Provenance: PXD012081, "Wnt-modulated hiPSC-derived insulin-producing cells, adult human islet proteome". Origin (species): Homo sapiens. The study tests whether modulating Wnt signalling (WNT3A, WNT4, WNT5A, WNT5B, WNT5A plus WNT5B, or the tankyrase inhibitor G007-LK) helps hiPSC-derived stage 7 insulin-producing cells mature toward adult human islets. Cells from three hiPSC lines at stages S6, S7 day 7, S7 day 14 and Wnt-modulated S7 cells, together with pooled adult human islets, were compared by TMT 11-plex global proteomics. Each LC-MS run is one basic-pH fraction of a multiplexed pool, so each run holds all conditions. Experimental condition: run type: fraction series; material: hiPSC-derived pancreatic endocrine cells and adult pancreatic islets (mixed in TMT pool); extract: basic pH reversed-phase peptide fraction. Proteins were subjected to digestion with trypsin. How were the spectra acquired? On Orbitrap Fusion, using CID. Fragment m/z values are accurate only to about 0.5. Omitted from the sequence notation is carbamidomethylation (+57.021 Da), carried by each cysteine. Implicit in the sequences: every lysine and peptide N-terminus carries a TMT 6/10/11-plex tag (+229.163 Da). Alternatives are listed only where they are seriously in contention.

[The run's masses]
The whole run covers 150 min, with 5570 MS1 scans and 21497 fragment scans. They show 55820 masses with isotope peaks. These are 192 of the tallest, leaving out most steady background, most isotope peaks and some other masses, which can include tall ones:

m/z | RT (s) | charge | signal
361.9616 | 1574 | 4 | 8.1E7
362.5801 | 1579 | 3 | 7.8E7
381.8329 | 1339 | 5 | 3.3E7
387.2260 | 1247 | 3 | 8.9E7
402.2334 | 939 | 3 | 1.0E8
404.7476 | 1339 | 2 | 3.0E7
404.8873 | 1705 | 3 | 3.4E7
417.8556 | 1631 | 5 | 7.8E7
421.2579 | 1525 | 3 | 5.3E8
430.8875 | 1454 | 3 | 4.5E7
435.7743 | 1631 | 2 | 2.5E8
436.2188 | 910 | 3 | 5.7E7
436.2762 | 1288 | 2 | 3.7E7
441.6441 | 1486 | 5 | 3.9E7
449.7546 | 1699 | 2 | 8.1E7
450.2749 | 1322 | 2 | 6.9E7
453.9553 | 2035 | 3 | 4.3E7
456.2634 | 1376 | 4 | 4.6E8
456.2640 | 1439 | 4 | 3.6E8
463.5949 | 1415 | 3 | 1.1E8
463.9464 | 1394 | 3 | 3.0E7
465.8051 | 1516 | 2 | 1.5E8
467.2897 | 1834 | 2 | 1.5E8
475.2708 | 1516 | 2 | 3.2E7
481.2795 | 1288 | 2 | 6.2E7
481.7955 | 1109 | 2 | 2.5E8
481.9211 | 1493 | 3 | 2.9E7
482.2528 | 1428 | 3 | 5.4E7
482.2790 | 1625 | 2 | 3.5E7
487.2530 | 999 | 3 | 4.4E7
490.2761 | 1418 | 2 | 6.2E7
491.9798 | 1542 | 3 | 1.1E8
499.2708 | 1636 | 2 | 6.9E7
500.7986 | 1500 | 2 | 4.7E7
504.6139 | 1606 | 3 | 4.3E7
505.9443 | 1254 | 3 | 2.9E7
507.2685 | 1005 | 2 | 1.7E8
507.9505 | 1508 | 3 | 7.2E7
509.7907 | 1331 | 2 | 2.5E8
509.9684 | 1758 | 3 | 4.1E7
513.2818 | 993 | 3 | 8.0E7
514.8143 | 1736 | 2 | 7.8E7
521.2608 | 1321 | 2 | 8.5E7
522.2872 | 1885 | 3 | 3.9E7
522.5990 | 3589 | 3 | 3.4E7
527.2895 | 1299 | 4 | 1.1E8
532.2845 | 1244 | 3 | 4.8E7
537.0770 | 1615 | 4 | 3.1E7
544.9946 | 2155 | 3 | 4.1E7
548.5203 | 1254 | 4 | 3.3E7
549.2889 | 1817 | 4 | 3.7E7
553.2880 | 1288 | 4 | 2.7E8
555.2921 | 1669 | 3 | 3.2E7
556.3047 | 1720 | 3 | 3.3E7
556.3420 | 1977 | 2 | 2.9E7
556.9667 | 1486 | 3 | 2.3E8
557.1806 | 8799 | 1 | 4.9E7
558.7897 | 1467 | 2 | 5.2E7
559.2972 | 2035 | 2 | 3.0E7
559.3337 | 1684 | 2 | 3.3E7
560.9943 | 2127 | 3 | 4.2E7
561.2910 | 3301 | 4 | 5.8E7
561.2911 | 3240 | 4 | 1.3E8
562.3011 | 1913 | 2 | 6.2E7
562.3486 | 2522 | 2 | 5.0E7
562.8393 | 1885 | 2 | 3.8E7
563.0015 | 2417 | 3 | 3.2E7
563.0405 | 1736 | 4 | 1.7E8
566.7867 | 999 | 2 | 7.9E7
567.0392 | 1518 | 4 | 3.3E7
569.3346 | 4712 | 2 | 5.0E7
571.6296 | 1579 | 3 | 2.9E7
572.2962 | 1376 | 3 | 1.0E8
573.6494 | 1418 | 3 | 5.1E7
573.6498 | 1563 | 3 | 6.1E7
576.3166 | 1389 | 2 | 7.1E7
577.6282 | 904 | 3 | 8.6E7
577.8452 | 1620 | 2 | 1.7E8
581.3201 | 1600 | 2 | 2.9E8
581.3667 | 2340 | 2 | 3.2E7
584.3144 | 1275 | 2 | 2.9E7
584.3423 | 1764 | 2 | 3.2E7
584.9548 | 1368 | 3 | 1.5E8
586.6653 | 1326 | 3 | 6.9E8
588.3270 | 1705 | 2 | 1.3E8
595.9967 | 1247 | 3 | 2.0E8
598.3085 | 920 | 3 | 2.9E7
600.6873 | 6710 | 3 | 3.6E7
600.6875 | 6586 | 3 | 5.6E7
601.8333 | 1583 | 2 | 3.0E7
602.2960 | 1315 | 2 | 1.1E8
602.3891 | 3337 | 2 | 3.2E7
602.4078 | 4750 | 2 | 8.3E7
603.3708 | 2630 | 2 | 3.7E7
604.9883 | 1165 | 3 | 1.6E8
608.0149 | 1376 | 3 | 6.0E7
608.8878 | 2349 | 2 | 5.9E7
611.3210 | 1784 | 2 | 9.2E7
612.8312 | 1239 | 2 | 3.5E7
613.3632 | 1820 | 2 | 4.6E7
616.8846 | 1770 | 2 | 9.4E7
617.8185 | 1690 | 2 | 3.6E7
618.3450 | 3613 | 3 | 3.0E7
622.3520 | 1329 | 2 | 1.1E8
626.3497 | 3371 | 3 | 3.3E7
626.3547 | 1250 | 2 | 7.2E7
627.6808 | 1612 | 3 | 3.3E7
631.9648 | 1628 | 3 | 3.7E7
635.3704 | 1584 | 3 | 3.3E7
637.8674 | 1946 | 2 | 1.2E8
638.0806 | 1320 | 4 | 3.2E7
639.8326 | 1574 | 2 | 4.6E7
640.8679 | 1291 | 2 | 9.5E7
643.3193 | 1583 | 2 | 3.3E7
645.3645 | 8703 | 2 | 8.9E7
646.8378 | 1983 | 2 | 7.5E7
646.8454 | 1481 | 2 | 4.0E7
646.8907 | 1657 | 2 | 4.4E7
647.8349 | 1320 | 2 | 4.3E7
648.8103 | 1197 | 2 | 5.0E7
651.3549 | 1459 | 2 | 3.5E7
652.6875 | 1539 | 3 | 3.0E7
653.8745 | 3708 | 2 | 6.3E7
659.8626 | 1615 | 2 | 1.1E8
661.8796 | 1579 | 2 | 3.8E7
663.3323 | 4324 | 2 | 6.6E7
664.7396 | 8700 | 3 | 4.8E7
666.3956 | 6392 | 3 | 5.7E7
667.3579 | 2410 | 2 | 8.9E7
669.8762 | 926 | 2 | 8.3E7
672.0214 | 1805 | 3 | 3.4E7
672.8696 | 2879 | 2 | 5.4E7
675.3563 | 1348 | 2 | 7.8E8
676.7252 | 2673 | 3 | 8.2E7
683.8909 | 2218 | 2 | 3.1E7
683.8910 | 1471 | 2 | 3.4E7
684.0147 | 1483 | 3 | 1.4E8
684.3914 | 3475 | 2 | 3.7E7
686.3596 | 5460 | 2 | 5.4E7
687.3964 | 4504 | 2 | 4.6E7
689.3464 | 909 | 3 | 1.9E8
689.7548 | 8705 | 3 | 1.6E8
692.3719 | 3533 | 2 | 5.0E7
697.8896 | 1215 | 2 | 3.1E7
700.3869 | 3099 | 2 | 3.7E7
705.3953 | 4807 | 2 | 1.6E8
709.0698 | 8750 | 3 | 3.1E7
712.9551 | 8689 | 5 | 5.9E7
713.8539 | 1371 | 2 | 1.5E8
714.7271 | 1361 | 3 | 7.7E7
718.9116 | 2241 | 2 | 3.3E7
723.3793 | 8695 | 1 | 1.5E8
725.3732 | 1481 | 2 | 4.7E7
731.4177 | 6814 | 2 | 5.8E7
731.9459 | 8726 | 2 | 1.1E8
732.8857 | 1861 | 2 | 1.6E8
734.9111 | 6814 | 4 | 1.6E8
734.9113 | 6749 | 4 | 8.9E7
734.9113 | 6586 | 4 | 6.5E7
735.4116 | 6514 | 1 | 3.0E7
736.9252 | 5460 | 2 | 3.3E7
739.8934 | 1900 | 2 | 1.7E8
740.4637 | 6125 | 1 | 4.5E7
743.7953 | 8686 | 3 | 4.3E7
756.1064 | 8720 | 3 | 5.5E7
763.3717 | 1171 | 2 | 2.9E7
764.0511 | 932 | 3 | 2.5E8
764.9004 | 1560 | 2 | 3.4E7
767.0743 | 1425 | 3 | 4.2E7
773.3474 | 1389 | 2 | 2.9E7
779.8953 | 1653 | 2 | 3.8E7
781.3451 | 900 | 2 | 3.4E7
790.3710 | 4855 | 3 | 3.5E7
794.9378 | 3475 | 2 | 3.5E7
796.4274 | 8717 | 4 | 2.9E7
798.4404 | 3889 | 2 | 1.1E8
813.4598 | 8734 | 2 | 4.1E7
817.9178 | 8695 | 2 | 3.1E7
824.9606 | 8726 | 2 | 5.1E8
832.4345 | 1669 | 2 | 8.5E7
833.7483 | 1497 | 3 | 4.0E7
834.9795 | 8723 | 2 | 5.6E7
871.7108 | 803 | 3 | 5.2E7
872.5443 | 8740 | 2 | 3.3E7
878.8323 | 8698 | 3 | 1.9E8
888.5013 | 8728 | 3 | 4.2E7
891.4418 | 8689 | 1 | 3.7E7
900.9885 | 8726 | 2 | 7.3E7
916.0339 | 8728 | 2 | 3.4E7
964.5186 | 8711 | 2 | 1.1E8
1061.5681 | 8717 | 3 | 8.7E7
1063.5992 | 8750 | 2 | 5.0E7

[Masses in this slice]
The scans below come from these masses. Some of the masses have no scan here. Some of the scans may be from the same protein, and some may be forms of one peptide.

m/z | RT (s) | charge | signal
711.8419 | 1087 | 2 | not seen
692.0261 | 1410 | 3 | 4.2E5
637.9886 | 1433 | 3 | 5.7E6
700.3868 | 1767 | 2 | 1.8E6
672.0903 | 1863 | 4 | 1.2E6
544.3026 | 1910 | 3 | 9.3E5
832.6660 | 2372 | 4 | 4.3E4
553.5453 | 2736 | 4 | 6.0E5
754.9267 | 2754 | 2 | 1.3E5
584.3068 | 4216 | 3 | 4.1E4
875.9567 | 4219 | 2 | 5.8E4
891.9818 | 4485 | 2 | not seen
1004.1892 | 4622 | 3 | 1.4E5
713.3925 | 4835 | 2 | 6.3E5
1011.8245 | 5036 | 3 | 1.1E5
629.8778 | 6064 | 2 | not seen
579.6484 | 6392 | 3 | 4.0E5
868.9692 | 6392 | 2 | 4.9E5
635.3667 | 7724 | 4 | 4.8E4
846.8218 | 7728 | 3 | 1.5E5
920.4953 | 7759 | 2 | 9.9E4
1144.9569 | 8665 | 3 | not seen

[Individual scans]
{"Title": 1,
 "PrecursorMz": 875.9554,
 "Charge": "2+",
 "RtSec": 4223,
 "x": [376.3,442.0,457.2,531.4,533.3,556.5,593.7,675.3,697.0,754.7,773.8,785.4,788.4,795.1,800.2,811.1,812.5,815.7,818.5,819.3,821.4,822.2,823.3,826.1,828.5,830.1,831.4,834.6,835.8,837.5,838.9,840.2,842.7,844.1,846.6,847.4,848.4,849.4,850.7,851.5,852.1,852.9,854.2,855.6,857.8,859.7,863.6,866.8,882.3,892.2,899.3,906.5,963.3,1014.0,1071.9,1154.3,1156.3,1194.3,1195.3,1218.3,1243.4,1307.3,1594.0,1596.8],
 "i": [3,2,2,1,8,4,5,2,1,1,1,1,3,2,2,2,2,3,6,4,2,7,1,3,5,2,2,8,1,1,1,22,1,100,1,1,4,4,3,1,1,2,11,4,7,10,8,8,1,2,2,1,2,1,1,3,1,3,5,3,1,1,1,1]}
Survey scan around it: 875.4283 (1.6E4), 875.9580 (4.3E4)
Fragment annotation: 533.3 y_4; 963.3 y_8; 788.4 b_6; 859.7 b_7 +A
Peptide call: TLSGSIAPM[Oxidation]DVCVR [90%]
From: N-acetylglucosamine-6-phosphate deacetylase (AMDHD2, Q9Y303)

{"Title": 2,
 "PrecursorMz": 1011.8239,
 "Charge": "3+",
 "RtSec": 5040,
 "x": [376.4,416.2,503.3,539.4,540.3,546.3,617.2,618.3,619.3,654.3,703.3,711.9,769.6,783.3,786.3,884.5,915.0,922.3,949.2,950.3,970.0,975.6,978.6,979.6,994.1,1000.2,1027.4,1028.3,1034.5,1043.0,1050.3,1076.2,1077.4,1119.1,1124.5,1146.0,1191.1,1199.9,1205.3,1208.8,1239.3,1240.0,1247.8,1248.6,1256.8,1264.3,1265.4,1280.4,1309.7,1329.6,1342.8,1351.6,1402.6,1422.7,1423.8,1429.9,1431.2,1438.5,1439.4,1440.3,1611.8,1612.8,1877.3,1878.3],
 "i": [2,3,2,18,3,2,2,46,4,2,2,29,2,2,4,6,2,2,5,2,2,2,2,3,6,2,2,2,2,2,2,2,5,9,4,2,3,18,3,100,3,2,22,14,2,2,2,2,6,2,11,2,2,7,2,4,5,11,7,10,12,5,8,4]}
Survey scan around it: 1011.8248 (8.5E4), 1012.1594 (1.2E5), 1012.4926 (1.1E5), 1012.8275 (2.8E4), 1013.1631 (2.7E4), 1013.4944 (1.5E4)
Fragment annotation: 539.4 y_2 +YK; 654.3 y_3 +D; 783.3 y_4 +E; 1422.7 y_10; 711.9 y_10++; 915.0 y_13++ +YQD; 1124.5 y_16++ +YQQ; 1208.8 y_18++ +PA; 1309.7 y_20++ +SD; 416.2 b_2 +GE; 503.3 b_3 +S; 618.3 b_4 +D; 786.3 b_6 +PA; 1077.4 b_8 +YQ; 1611.8 b_12; 1247.8 b_20++; 1329.6 b_21++ +Y; 970.0 y_14-H2O++; 1199.9 y_18-H2O++ or y_18-NH3++; 540.3 y_2 isotope; 619.3 b_4 isotope; 1423.8 y_10 isotope; 1612.8 b_12 isotope
Peptide call: GESDPAYQQYQDAANNLREDYK [99%]
From: Protein disulfide-isomerase A4 (PDIA4, P13667)

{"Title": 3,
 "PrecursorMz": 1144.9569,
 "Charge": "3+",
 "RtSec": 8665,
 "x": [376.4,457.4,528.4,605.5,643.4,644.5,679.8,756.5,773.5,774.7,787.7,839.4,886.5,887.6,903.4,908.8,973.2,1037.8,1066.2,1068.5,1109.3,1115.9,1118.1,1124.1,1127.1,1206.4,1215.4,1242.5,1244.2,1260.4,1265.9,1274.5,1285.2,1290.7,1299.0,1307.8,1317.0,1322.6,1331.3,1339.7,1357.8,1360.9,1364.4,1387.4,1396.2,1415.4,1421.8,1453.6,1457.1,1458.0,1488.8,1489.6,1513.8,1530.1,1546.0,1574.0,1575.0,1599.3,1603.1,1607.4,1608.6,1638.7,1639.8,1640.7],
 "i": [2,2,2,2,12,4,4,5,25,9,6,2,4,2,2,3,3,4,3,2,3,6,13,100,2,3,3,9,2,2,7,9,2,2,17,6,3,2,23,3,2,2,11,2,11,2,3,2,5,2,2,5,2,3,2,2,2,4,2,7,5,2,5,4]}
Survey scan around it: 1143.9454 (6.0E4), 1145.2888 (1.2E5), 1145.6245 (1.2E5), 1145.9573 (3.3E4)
Fragment annotation: 605.5 y_3 +TQK; 773.5 y_5 +PA; 787.7 y_10++; 908.8 y_12++ +LE; 973.2 y_13++ +E; 1037.8 y_14++ +E; 1115.9 y_16++ +GV; 1215.4 y_18++ +QA; 1396.2 y_21++ +LM[Oxidation]T; 457.4 b_2 +NI; 643.4 b_4 +AD; 1488.8 b_12; 1274.5 b_19++; 1242.5 b_10-H2O; 644.5 b_4 isotope; 774.7 y_5 isotope
Peptide call: NIADLM[Oxidation]TQAGVEELESENKIPATQK [99%]
From: Heat shock factor-binding protein 1 (HSBP1, O75506)

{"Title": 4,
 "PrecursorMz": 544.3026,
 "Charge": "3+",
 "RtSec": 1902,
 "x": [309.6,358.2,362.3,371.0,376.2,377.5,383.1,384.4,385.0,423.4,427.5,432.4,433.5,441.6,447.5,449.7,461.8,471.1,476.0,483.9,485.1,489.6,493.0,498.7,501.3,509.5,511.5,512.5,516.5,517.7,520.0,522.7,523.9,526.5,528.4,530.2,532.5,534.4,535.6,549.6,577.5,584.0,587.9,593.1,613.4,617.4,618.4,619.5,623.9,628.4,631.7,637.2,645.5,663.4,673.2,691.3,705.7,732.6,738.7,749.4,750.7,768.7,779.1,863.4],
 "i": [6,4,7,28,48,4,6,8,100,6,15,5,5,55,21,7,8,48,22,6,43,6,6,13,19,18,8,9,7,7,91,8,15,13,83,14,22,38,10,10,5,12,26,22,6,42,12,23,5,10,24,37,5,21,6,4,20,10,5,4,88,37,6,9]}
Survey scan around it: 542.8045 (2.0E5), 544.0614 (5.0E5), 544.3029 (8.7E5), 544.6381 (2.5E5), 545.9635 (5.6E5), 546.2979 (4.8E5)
Fragment annotation: 447.5 y_2 +AK; 534.4 y_3 +S; 663.4 y_4 +E; 750.7 y_5 +S; 768.7 b_4; 385.0 b_4++; 441.6 b_5++ +I; 485.1 b_6++ +S; 549.6 b_7++ +E; 593.1 b_8++ +S; 645.5 y_4-H2O; 526.5 b_2-H2O; 613.4 b_3-H2O; 476.0 b_6-H2O++; 584.0 b_8-H2O++; 619.5 b_9-H2O++; 535.6 y_3 isotope
Peptide call: QWSHISESAK [99%]
From: Peripheral plasma membrane protein CASK (CASK, O14936)

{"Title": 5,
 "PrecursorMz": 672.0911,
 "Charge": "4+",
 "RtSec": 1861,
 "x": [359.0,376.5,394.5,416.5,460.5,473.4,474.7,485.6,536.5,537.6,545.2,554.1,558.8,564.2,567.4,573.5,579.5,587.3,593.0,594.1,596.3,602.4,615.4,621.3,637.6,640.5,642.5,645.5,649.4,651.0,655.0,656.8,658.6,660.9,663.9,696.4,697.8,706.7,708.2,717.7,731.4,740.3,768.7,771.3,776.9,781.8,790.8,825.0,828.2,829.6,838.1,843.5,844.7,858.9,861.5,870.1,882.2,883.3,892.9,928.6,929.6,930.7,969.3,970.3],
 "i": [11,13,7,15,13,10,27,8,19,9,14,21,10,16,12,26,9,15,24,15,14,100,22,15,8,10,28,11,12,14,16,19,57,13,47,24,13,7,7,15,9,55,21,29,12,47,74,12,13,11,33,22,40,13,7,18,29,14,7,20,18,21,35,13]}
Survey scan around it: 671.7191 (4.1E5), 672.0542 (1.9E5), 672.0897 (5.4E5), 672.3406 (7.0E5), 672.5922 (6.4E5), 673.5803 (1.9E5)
Fragment annotation: 696.4 y_3 +CCK; 882.2 y_5 +GE; 969.3 y_6 +S; 870.1 y_13++; 587.3 b_1 +K; 394.5 b_3++ +EA; 573.5 b_6++ +CPT; 658.6 b_8++ +GL; 740.3 b_9++ +Y; 790.8 b_10++ +T; 858.9 b_11++ +H; 663.9 b_14+++ +SGE; 883.3 y_5 isotope; 970.3 y_6 isotope
Peptide call: KEACPTGLYTHSGECCK [99%]
From: Tumor necrosis factor receptor superfamily member 16 (NGFR, P08138)

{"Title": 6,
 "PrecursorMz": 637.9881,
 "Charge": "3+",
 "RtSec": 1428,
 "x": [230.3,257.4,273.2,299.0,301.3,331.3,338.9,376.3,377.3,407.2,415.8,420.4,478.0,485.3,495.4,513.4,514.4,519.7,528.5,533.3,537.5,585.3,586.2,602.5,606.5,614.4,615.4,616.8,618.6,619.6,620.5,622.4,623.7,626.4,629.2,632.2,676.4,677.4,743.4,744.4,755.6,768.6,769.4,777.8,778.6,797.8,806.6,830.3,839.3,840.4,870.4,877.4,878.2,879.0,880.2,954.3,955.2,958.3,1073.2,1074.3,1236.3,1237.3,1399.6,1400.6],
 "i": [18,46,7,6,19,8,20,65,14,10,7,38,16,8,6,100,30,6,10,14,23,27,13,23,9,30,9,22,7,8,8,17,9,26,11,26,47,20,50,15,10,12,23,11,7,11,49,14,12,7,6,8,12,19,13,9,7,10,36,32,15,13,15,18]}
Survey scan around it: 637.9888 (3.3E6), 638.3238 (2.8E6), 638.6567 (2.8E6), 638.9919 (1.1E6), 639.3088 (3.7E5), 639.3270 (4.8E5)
Fragment annotation: 376.3 y_1 +K; 513.4 y_2 +H; 257.4 y_2++; 676.4 y_3 +Y; 338.9 y_3++; 420.4 y_4++ +Y; 478.0 y_5++ +D; 585.3 y_7++ +SQ; 806.6 y_11++; 301.3 b_1 +A; 485.3 b_3 +PS; 614.4 b_4 +E; 743.4 b_5 +E; 415.8 b_6++ +S; 537.5 b_8++ +QD; 1399.6 b_10 +YY; 495.4 y_2-H2O; 528.5 b_8-H2O++; 273.2 a_1; 632.2 parent-H2O+++; 377.3 y_1 isotope; 514.4 y_2 isotope; 615.4 b_4 isotope; 677.4 y_3 isotope; 744.4 b_5 isotope
Peptide call: APSEESQDYYHK [99%]
From: E1A-binding protein p400 (EP400, Q96L91)

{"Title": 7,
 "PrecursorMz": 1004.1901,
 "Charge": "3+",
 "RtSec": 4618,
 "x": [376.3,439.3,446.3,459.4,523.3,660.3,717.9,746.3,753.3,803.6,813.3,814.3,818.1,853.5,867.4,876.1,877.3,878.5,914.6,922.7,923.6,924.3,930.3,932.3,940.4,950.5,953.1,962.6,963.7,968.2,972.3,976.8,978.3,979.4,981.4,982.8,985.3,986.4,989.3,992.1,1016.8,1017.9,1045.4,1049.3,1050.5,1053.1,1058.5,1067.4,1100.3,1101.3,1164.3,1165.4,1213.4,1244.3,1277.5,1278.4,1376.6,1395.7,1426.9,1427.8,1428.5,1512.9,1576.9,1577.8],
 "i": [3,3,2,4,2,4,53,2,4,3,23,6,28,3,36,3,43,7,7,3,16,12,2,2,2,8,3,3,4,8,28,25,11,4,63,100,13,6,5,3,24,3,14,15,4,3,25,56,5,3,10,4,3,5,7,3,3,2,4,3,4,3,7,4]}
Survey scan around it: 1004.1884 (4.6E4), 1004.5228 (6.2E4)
Fragment annotation: 523.3 y_2 +M[Oxidation]K; 877.3 y_6; 439.3 y_6++; 978.3 y_7 +T; 1049.3 y_8 +A; 1164.3 y_9 +D; 1277.5 y_10 +L; 1376.6 y_11 +V; 746.3 b_5; 660.3 b_8++ +KSE; 717.9 b_9++ +D; 818.1 b_11++ +AE; 867.4 b_12++ +V; 923.6 b_13++ +L; 981.4 b_14++ +D; 1016.8 b_15++ +A; 1067.4 b_16++ +T; 1244.3 b_20++; 972.3 b_14-H2O++; 1058.5 b_16-H2O++; 878.5 y_6 isotope; 979.4 y_7 isotope; 1050.5 y_8 isotope; 1165.4 y_9 isotope; 1278.4 y_10 isotope
Peptide call: SEGNEKSEDAEVLDATPSGIM[Oxidation]K [99%]
From: WD repeat-containing protein 44 (WDR44, Q5JSH3)

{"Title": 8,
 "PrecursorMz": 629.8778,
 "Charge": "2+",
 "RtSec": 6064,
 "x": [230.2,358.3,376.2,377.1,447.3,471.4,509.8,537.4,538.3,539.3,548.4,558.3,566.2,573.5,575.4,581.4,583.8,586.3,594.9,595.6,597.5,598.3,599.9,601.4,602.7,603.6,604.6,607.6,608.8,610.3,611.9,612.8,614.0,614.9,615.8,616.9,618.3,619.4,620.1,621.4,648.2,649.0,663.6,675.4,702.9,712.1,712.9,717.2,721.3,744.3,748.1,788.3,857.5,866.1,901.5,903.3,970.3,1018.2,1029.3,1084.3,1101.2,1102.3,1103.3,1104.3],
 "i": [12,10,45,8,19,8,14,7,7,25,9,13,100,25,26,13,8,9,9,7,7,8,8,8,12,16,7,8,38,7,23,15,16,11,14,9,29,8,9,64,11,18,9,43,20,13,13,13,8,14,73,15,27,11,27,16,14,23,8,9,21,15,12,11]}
Fragment annotation: 788.3 y_6; 901.5 y_7 +L; 358.3 b_1 +Q; 471.4 b_2 +L; 558.3 b_3 +S; 744.3 b_4 +W; 857.5 b_5 +L
Peptide call: QLSWLINR [90%]
From: Lysine-specific demethylase 2B (KDM2B, Q8NHM5)

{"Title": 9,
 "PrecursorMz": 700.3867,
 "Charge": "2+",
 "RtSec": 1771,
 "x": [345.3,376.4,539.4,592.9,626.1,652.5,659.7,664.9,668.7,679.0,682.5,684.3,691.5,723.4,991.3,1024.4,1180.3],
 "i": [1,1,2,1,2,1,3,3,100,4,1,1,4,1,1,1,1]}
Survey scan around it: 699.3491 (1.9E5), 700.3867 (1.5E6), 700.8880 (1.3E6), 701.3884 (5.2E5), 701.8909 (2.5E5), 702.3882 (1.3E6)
Fragment annotation: 376.4 y_1 +K; 539.4 y_2 +Y; 652.5 y_3 +L; 345.3 b_1 +D; 691.5 parent-H2O++
Peptide call: DGM[Oxidation]QALYK [90%]
From: Hephaestin (HEPH, Q9BQS7)

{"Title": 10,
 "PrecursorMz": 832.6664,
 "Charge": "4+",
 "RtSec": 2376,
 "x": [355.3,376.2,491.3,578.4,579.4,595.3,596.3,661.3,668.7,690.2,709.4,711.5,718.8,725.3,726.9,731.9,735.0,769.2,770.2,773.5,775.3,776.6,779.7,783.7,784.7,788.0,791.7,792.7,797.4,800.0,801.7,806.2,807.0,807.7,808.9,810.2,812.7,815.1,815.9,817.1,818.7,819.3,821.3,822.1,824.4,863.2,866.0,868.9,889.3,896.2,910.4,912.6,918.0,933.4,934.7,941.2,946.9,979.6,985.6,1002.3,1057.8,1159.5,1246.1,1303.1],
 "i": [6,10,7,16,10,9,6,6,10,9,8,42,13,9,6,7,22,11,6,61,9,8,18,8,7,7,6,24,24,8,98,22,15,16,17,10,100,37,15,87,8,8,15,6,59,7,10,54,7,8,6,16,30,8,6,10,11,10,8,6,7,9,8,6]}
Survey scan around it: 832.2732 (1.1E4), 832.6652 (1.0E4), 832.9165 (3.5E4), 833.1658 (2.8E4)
Fragment annotation: 376.2 y_1 +K; 491.3 y_2 +D; 578.4 y_3 +S; 725.3 y_4 +M[Oxidation]; 910.4 y_6 +AN; 731.9 y_15+++; 595.3 b_3 +LHD; 709.4 b_4 +N; 355.3 b_4++; 690.2 b_10++; 933.4 b_12++ +KE; 711.5 b_14+++ +HE; 735.0 b_15+++ +A; 1159.5 b_16++ +D; 773.5 b_16+++; 788.0 y_12-H2O++; 868.9 b_11++ or b_19+++
Peptide call: LHDNPLTDENKEHEADTANM[Oxidation]SDK [99%]
From: N-alpha-acetyltransferase 15, NatA auxiliary subunit (NAA15, Q9BXJ9)

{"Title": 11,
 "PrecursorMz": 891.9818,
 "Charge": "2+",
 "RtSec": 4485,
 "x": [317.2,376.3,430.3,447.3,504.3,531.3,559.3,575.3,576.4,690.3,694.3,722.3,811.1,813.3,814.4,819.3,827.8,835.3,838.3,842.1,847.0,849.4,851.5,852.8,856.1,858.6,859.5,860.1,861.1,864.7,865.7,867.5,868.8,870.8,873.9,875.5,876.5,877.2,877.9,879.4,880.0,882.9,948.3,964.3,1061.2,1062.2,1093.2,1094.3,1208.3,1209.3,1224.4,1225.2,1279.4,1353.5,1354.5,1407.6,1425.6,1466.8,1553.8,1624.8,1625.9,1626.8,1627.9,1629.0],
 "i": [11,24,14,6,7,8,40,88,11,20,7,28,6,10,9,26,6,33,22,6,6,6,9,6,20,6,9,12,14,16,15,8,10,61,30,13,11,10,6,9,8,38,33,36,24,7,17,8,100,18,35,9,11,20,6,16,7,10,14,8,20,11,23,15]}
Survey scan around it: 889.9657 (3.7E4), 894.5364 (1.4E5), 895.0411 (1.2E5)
Fragment annotation: 376.3 y_1 +K; 504.3 y_2 +Q; 575.3 y_3 +A; 690.3 y_4 +D; 819.3 y_5 +E; 948.3 y_6 +E; 1061.2 y_7 +L; 1224.4 y_8 +Y; 1353.5 y_9 +E; 1466.8 y_10 +I; 317.2 b_1 +S; 430.3 b_2 +I; 559.3 b_3 +E; 722.3 b_4 +Y; 835.3 b_5 +L; 964.3 b_6 +E; 1093.2 b_7 +E; 1208.3 b_8 +D; 1279.4 b_9 +A; 1407.6 b_10 +Q; 694.3 a_4; 882.9 parent-H2O++; 576.4 y_3 isotope; 1062.2 y_7 isotope; 1094.3 b_7 isotope; 1209.3 b_8 isotope; 1225.2 y_8 isotope; 1354.5 y_9 isotope
Peptide call: SIEYLEEDAQK [99%]
From: E1A-binding protein p400 (EP400, Q96L91)

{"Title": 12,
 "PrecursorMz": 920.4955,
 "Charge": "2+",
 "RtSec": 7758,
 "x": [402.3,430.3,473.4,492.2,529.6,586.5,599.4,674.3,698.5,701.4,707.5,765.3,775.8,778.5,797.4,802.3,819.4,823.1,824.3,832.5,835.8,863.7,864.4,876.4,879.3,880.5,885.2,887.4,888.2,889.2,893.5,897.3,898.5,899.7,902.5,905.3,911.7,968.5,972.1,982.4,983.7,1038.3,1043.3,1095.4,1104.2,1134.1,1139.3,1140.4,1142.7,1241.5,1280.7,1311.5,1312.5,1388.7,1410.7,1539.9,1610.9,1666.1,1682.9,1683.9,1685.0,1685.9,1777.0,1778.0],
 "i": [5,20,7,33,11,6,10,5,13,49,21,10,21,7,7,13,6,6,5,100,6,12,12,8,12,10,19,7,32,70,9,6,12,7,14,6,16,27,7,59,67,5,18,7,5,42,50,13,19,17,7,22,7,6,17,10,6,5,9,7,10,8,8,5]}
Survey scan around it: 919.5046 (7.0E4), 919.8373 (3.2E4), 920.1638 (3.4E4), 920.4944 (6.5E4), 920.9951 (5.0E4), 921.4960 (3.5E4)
Fragment annotation: 599.4 y_4; 698.5 y_5 +V; 797.4 y_6 +V; 1038.3 y_8 +IQ; 1139.3 y_9 +T; 1311.5 y_11 +GD; 1410.7 y_12 +V; 1539.9 y_13 +E; 430.3 b_2 +AE; 586.5 b_4 +VG; 701.4 b_5 +D; 802.3 b_6 +T; 1043.3 b_8 +IQ; 1142.7 b_9 +V; 1241.5 b_10 +V; 1388.7 b_11 +F; 897.3 b_7-H2O; 402.3 a_2; 887.4 a_7; 911.7 parent-H2O++; 1140.4 y_9 isotope; 1312.5 y_11 isotope
Peptide call: AEVGDTIQVVFYNR [99%]
From: Hephaestin (HEPH, Q9BQS7)

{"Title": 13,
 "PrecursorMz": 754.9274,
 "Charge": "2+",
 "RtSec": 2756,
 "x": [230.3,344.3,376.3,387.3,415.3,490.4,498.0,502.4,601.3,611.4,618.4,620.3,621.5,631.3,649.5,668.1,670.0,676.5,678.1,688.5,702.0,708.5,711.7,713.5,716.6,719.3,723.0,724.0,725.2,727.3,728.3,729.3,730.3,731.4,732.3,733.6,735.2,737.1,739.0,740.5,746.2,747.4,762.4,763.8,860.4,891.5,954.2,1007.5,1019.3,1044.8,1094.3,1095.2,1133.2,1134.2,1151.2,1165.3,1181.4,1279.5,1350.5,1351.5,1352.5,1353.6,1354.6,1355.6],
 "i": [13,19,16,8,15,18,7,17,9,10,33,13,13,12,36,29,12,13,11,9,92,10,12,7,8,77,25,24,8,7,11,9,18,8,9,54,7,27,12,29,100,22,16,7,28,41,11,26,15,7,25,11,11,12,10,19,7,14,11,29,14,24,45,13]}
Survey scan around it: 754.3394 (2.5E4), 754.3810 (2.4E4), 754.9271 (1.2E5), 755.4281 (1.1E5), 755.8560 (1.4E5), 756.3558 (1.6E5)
Fragment annotation: 376.3 y_1 +K; 490.4 y_2 +N; 618.4 y_3 +Q; 860.4 y_5 +LE; 1007.5 y_6 +F; 344.3 b_1 +N; 415.3 b_2 +A; 502.4 b_3 +S; 649.5 b_4 +F; 762.4 b_5 +L; 891.5 b_6 +E; 601.3 y_3-NH3; 730.3 y_4-NH3; 631.3 b_4-H2O; 387.3 a_2; 746.2 parent-H2O++; 731.4 y_4-NH3 isotope
Peptide call: NASFLEQNK [99%]
From: Isoform 3 of Microtubule-associated protein 4 (MAP4, P27816-3)

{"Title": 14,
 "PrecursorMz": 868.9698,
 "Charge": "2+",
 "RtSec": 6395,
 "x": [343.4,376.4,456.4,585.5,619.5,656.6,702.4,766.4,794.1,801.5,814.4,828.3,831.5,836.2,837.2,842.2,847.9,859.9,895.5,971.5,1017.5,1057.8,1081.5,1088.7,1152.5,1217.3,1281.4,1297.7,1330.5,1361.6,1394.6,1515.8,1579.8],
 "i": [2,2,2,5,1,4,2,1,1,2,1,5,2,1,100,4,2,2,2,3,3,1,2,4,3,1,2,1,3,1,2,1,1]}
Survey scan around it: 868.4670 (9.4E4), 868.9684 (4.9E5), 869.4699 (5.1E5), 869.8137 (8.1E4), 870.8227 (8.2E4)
Fragment annotation: 376.4 y_1 +K; 619.5 y_3 +NE; 766.4 y_4 +M[Oxidation]; 1081.5 y_6 +WE; 1152.5 y_7 +A; 1394.6 y_9 +LE; 343.4 b_1 +I; 456.4 b_2 +L; 585.5 b_3 +E; 656.6 b_4 +A; 971.5 b_6 +WE; 1361.6 b_9 +M[Oxidation]NE; 859.9 parent-H2O++
Peptide call: ILEAWEM[Oxidation]NEK [99%]
From: Serine/threonine-protein phosphatase 6 regulatory subunit 3 (PPP6R3, Q5H9R7)

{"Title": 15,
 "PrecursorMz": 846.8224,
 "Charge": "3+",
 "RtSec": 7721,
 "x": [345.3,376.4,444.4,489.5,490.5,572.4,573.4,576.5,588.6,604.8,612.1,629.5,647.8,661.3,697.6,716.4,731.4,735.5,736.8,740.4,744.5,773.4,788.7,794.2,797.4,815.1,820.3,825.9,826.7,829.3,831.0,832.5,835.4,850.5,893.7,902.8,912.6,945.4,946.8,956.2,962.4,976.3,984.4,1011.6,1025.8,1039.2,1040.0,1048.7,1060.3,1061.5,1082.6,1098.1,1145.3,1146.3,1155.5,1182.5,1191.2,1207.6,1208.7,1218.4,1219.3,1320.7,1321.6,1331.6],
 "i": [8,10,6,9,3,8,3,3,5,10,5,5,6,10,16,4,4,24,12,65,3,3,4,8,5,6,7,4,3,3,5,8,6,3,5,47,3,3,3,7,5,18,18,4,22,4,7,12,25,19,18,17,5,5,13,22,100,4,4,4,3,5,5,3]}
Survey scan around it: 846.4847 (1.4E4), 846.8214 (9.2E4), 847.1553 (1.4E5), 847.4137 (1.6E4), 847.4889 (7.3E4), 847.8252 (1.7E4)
Fragment annotation: 376.4 y_1 +K; 489.5 y_2 +L; 588.6 y_3 +V; 735.5 y_4 +F; 604.8 y_6++ +KD; 661.3 y_7++ +I; 740.4 y_9++ +SA; 984.4 y_14++; 1098.1 y_16++ +VQ; 345.3 b_1 +D; 444.4 b_2 +V; 572.4 b_3 +Q; 629.5 b_4 +G; 716.4 b_5 +S; 902.8 b_13++; 976.3 b_14++ +F; 1025.8 b_15++ +V; 1082.6 b_16++ +L; 490.5 y_2 isotope; 573.4 b_3 isotope
Peptide call: DVQGSTQDSAIKDFVLK [90%]
From: Protein disulfide-isomerase A4 (PDIA4, P13667)

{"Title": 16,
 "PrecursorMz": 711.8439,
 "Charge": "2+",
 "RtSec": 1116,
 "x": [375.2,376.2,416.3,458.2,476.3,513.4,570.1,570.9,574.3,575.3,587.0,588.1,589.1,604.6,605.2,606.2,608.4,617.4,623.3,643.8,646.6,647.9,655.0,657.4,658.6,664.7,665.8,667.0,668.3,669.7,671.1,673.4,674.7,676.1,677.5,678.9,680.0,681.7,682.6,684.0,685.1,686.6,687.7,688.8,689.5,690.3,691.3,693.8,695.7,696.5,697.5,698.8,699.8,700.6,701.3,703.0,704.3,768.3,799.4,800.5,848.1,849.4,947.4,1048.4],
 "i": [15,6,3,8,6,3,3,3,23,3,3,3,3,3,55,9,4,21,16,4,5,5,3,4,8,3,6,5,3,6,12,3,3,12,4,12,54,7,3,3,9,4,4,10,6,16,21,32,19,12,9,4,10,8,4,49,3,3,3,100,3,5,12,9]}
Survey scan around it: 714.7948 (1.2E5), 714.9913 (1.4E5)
Fragment annotation: -
Peptide call: none found

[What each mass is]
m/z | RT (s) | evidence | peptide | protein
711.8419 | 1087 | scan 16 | unknown | -
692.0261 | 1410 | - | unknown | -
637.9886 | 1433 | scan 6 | APSEESQDYYHK | EP400
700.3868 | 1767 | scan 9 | DGM[Oxidation]QALYK | HEPH
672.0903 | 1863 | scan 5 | KEACPTGLYTHSGECCK | NGFR
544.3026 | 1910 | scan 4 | QWSHISESAK | CASK
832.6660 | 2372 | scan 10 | LHDNPLTDENKEHEADTANM[Oxidation]SDK | NAA15
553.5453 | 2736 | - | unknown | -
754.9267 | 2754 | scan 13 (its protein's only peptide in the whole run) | NASFLEQNK | MAP4 (rests on one peptide)
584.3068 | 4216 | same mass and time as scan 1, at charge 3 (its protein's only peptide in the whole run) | TLSGSIAPM[Oxidation]DVCVR | AMDHD2 (rests on one peptide)
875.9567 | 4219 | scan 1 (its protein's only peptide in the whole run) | TLSGSIAPM[Oxidation]DVCVR | AMDHD2 (rests on one peptide)
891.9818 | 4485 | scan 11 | SIEYLEEDAQK | EP400
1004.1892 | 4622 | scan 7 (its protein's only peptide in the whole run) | SEGNEKSEDAEVLDATPSGIM[Oxidation]K | WDR44 (rests on one peptide)
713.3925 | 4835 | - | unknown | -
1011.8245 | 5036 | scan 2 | GESDPAYQQYQDAANNLREDYK | PDIA4
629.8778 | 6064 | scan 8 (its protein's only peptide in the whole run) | QLSWLINR | KDM2B (rests on one peptide)
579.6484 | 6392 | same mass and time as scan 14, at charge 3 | ILEAWEM[Oxidation]NEK | PPP6R3
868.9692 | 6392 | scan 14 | ILEAWEM[Oxidation]NEK | PPP6R3
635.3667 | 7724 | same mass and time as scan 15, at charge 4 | DVQGSTQDSAIKDFVLK | PDIA4
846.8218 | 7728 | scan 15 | DVQGSTQDSAIKDFVLK | PDIA4
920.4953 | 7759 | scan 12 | AEVGDTIQVVFYNR | HEPH
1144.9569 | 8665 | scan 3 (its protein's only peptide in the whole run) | NIADLM[Oxidation]TQAGVEELESENKIPATQK | HSBP1 (rests on one peptide)

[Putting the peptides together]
- Scans 2 and 15: 2 peptides of Protein disulfide-isomerase A4 (PDIA4, P13667). These scans cover residues 314-335 and 375-391 of its 645 residues.
- Scans 6 and 11: 2 peptides of E1A-binding protein p400 (EP400, Q96L91). These scans cover residues 1280-1291 and 2109-2119 of its 3159 residues.
- Scans 9 and 12: 2 peptides of Hephaestin (HEPH, Q9BQS7). These scans cover residues 355-362 and 462-475 of its 1158 residues.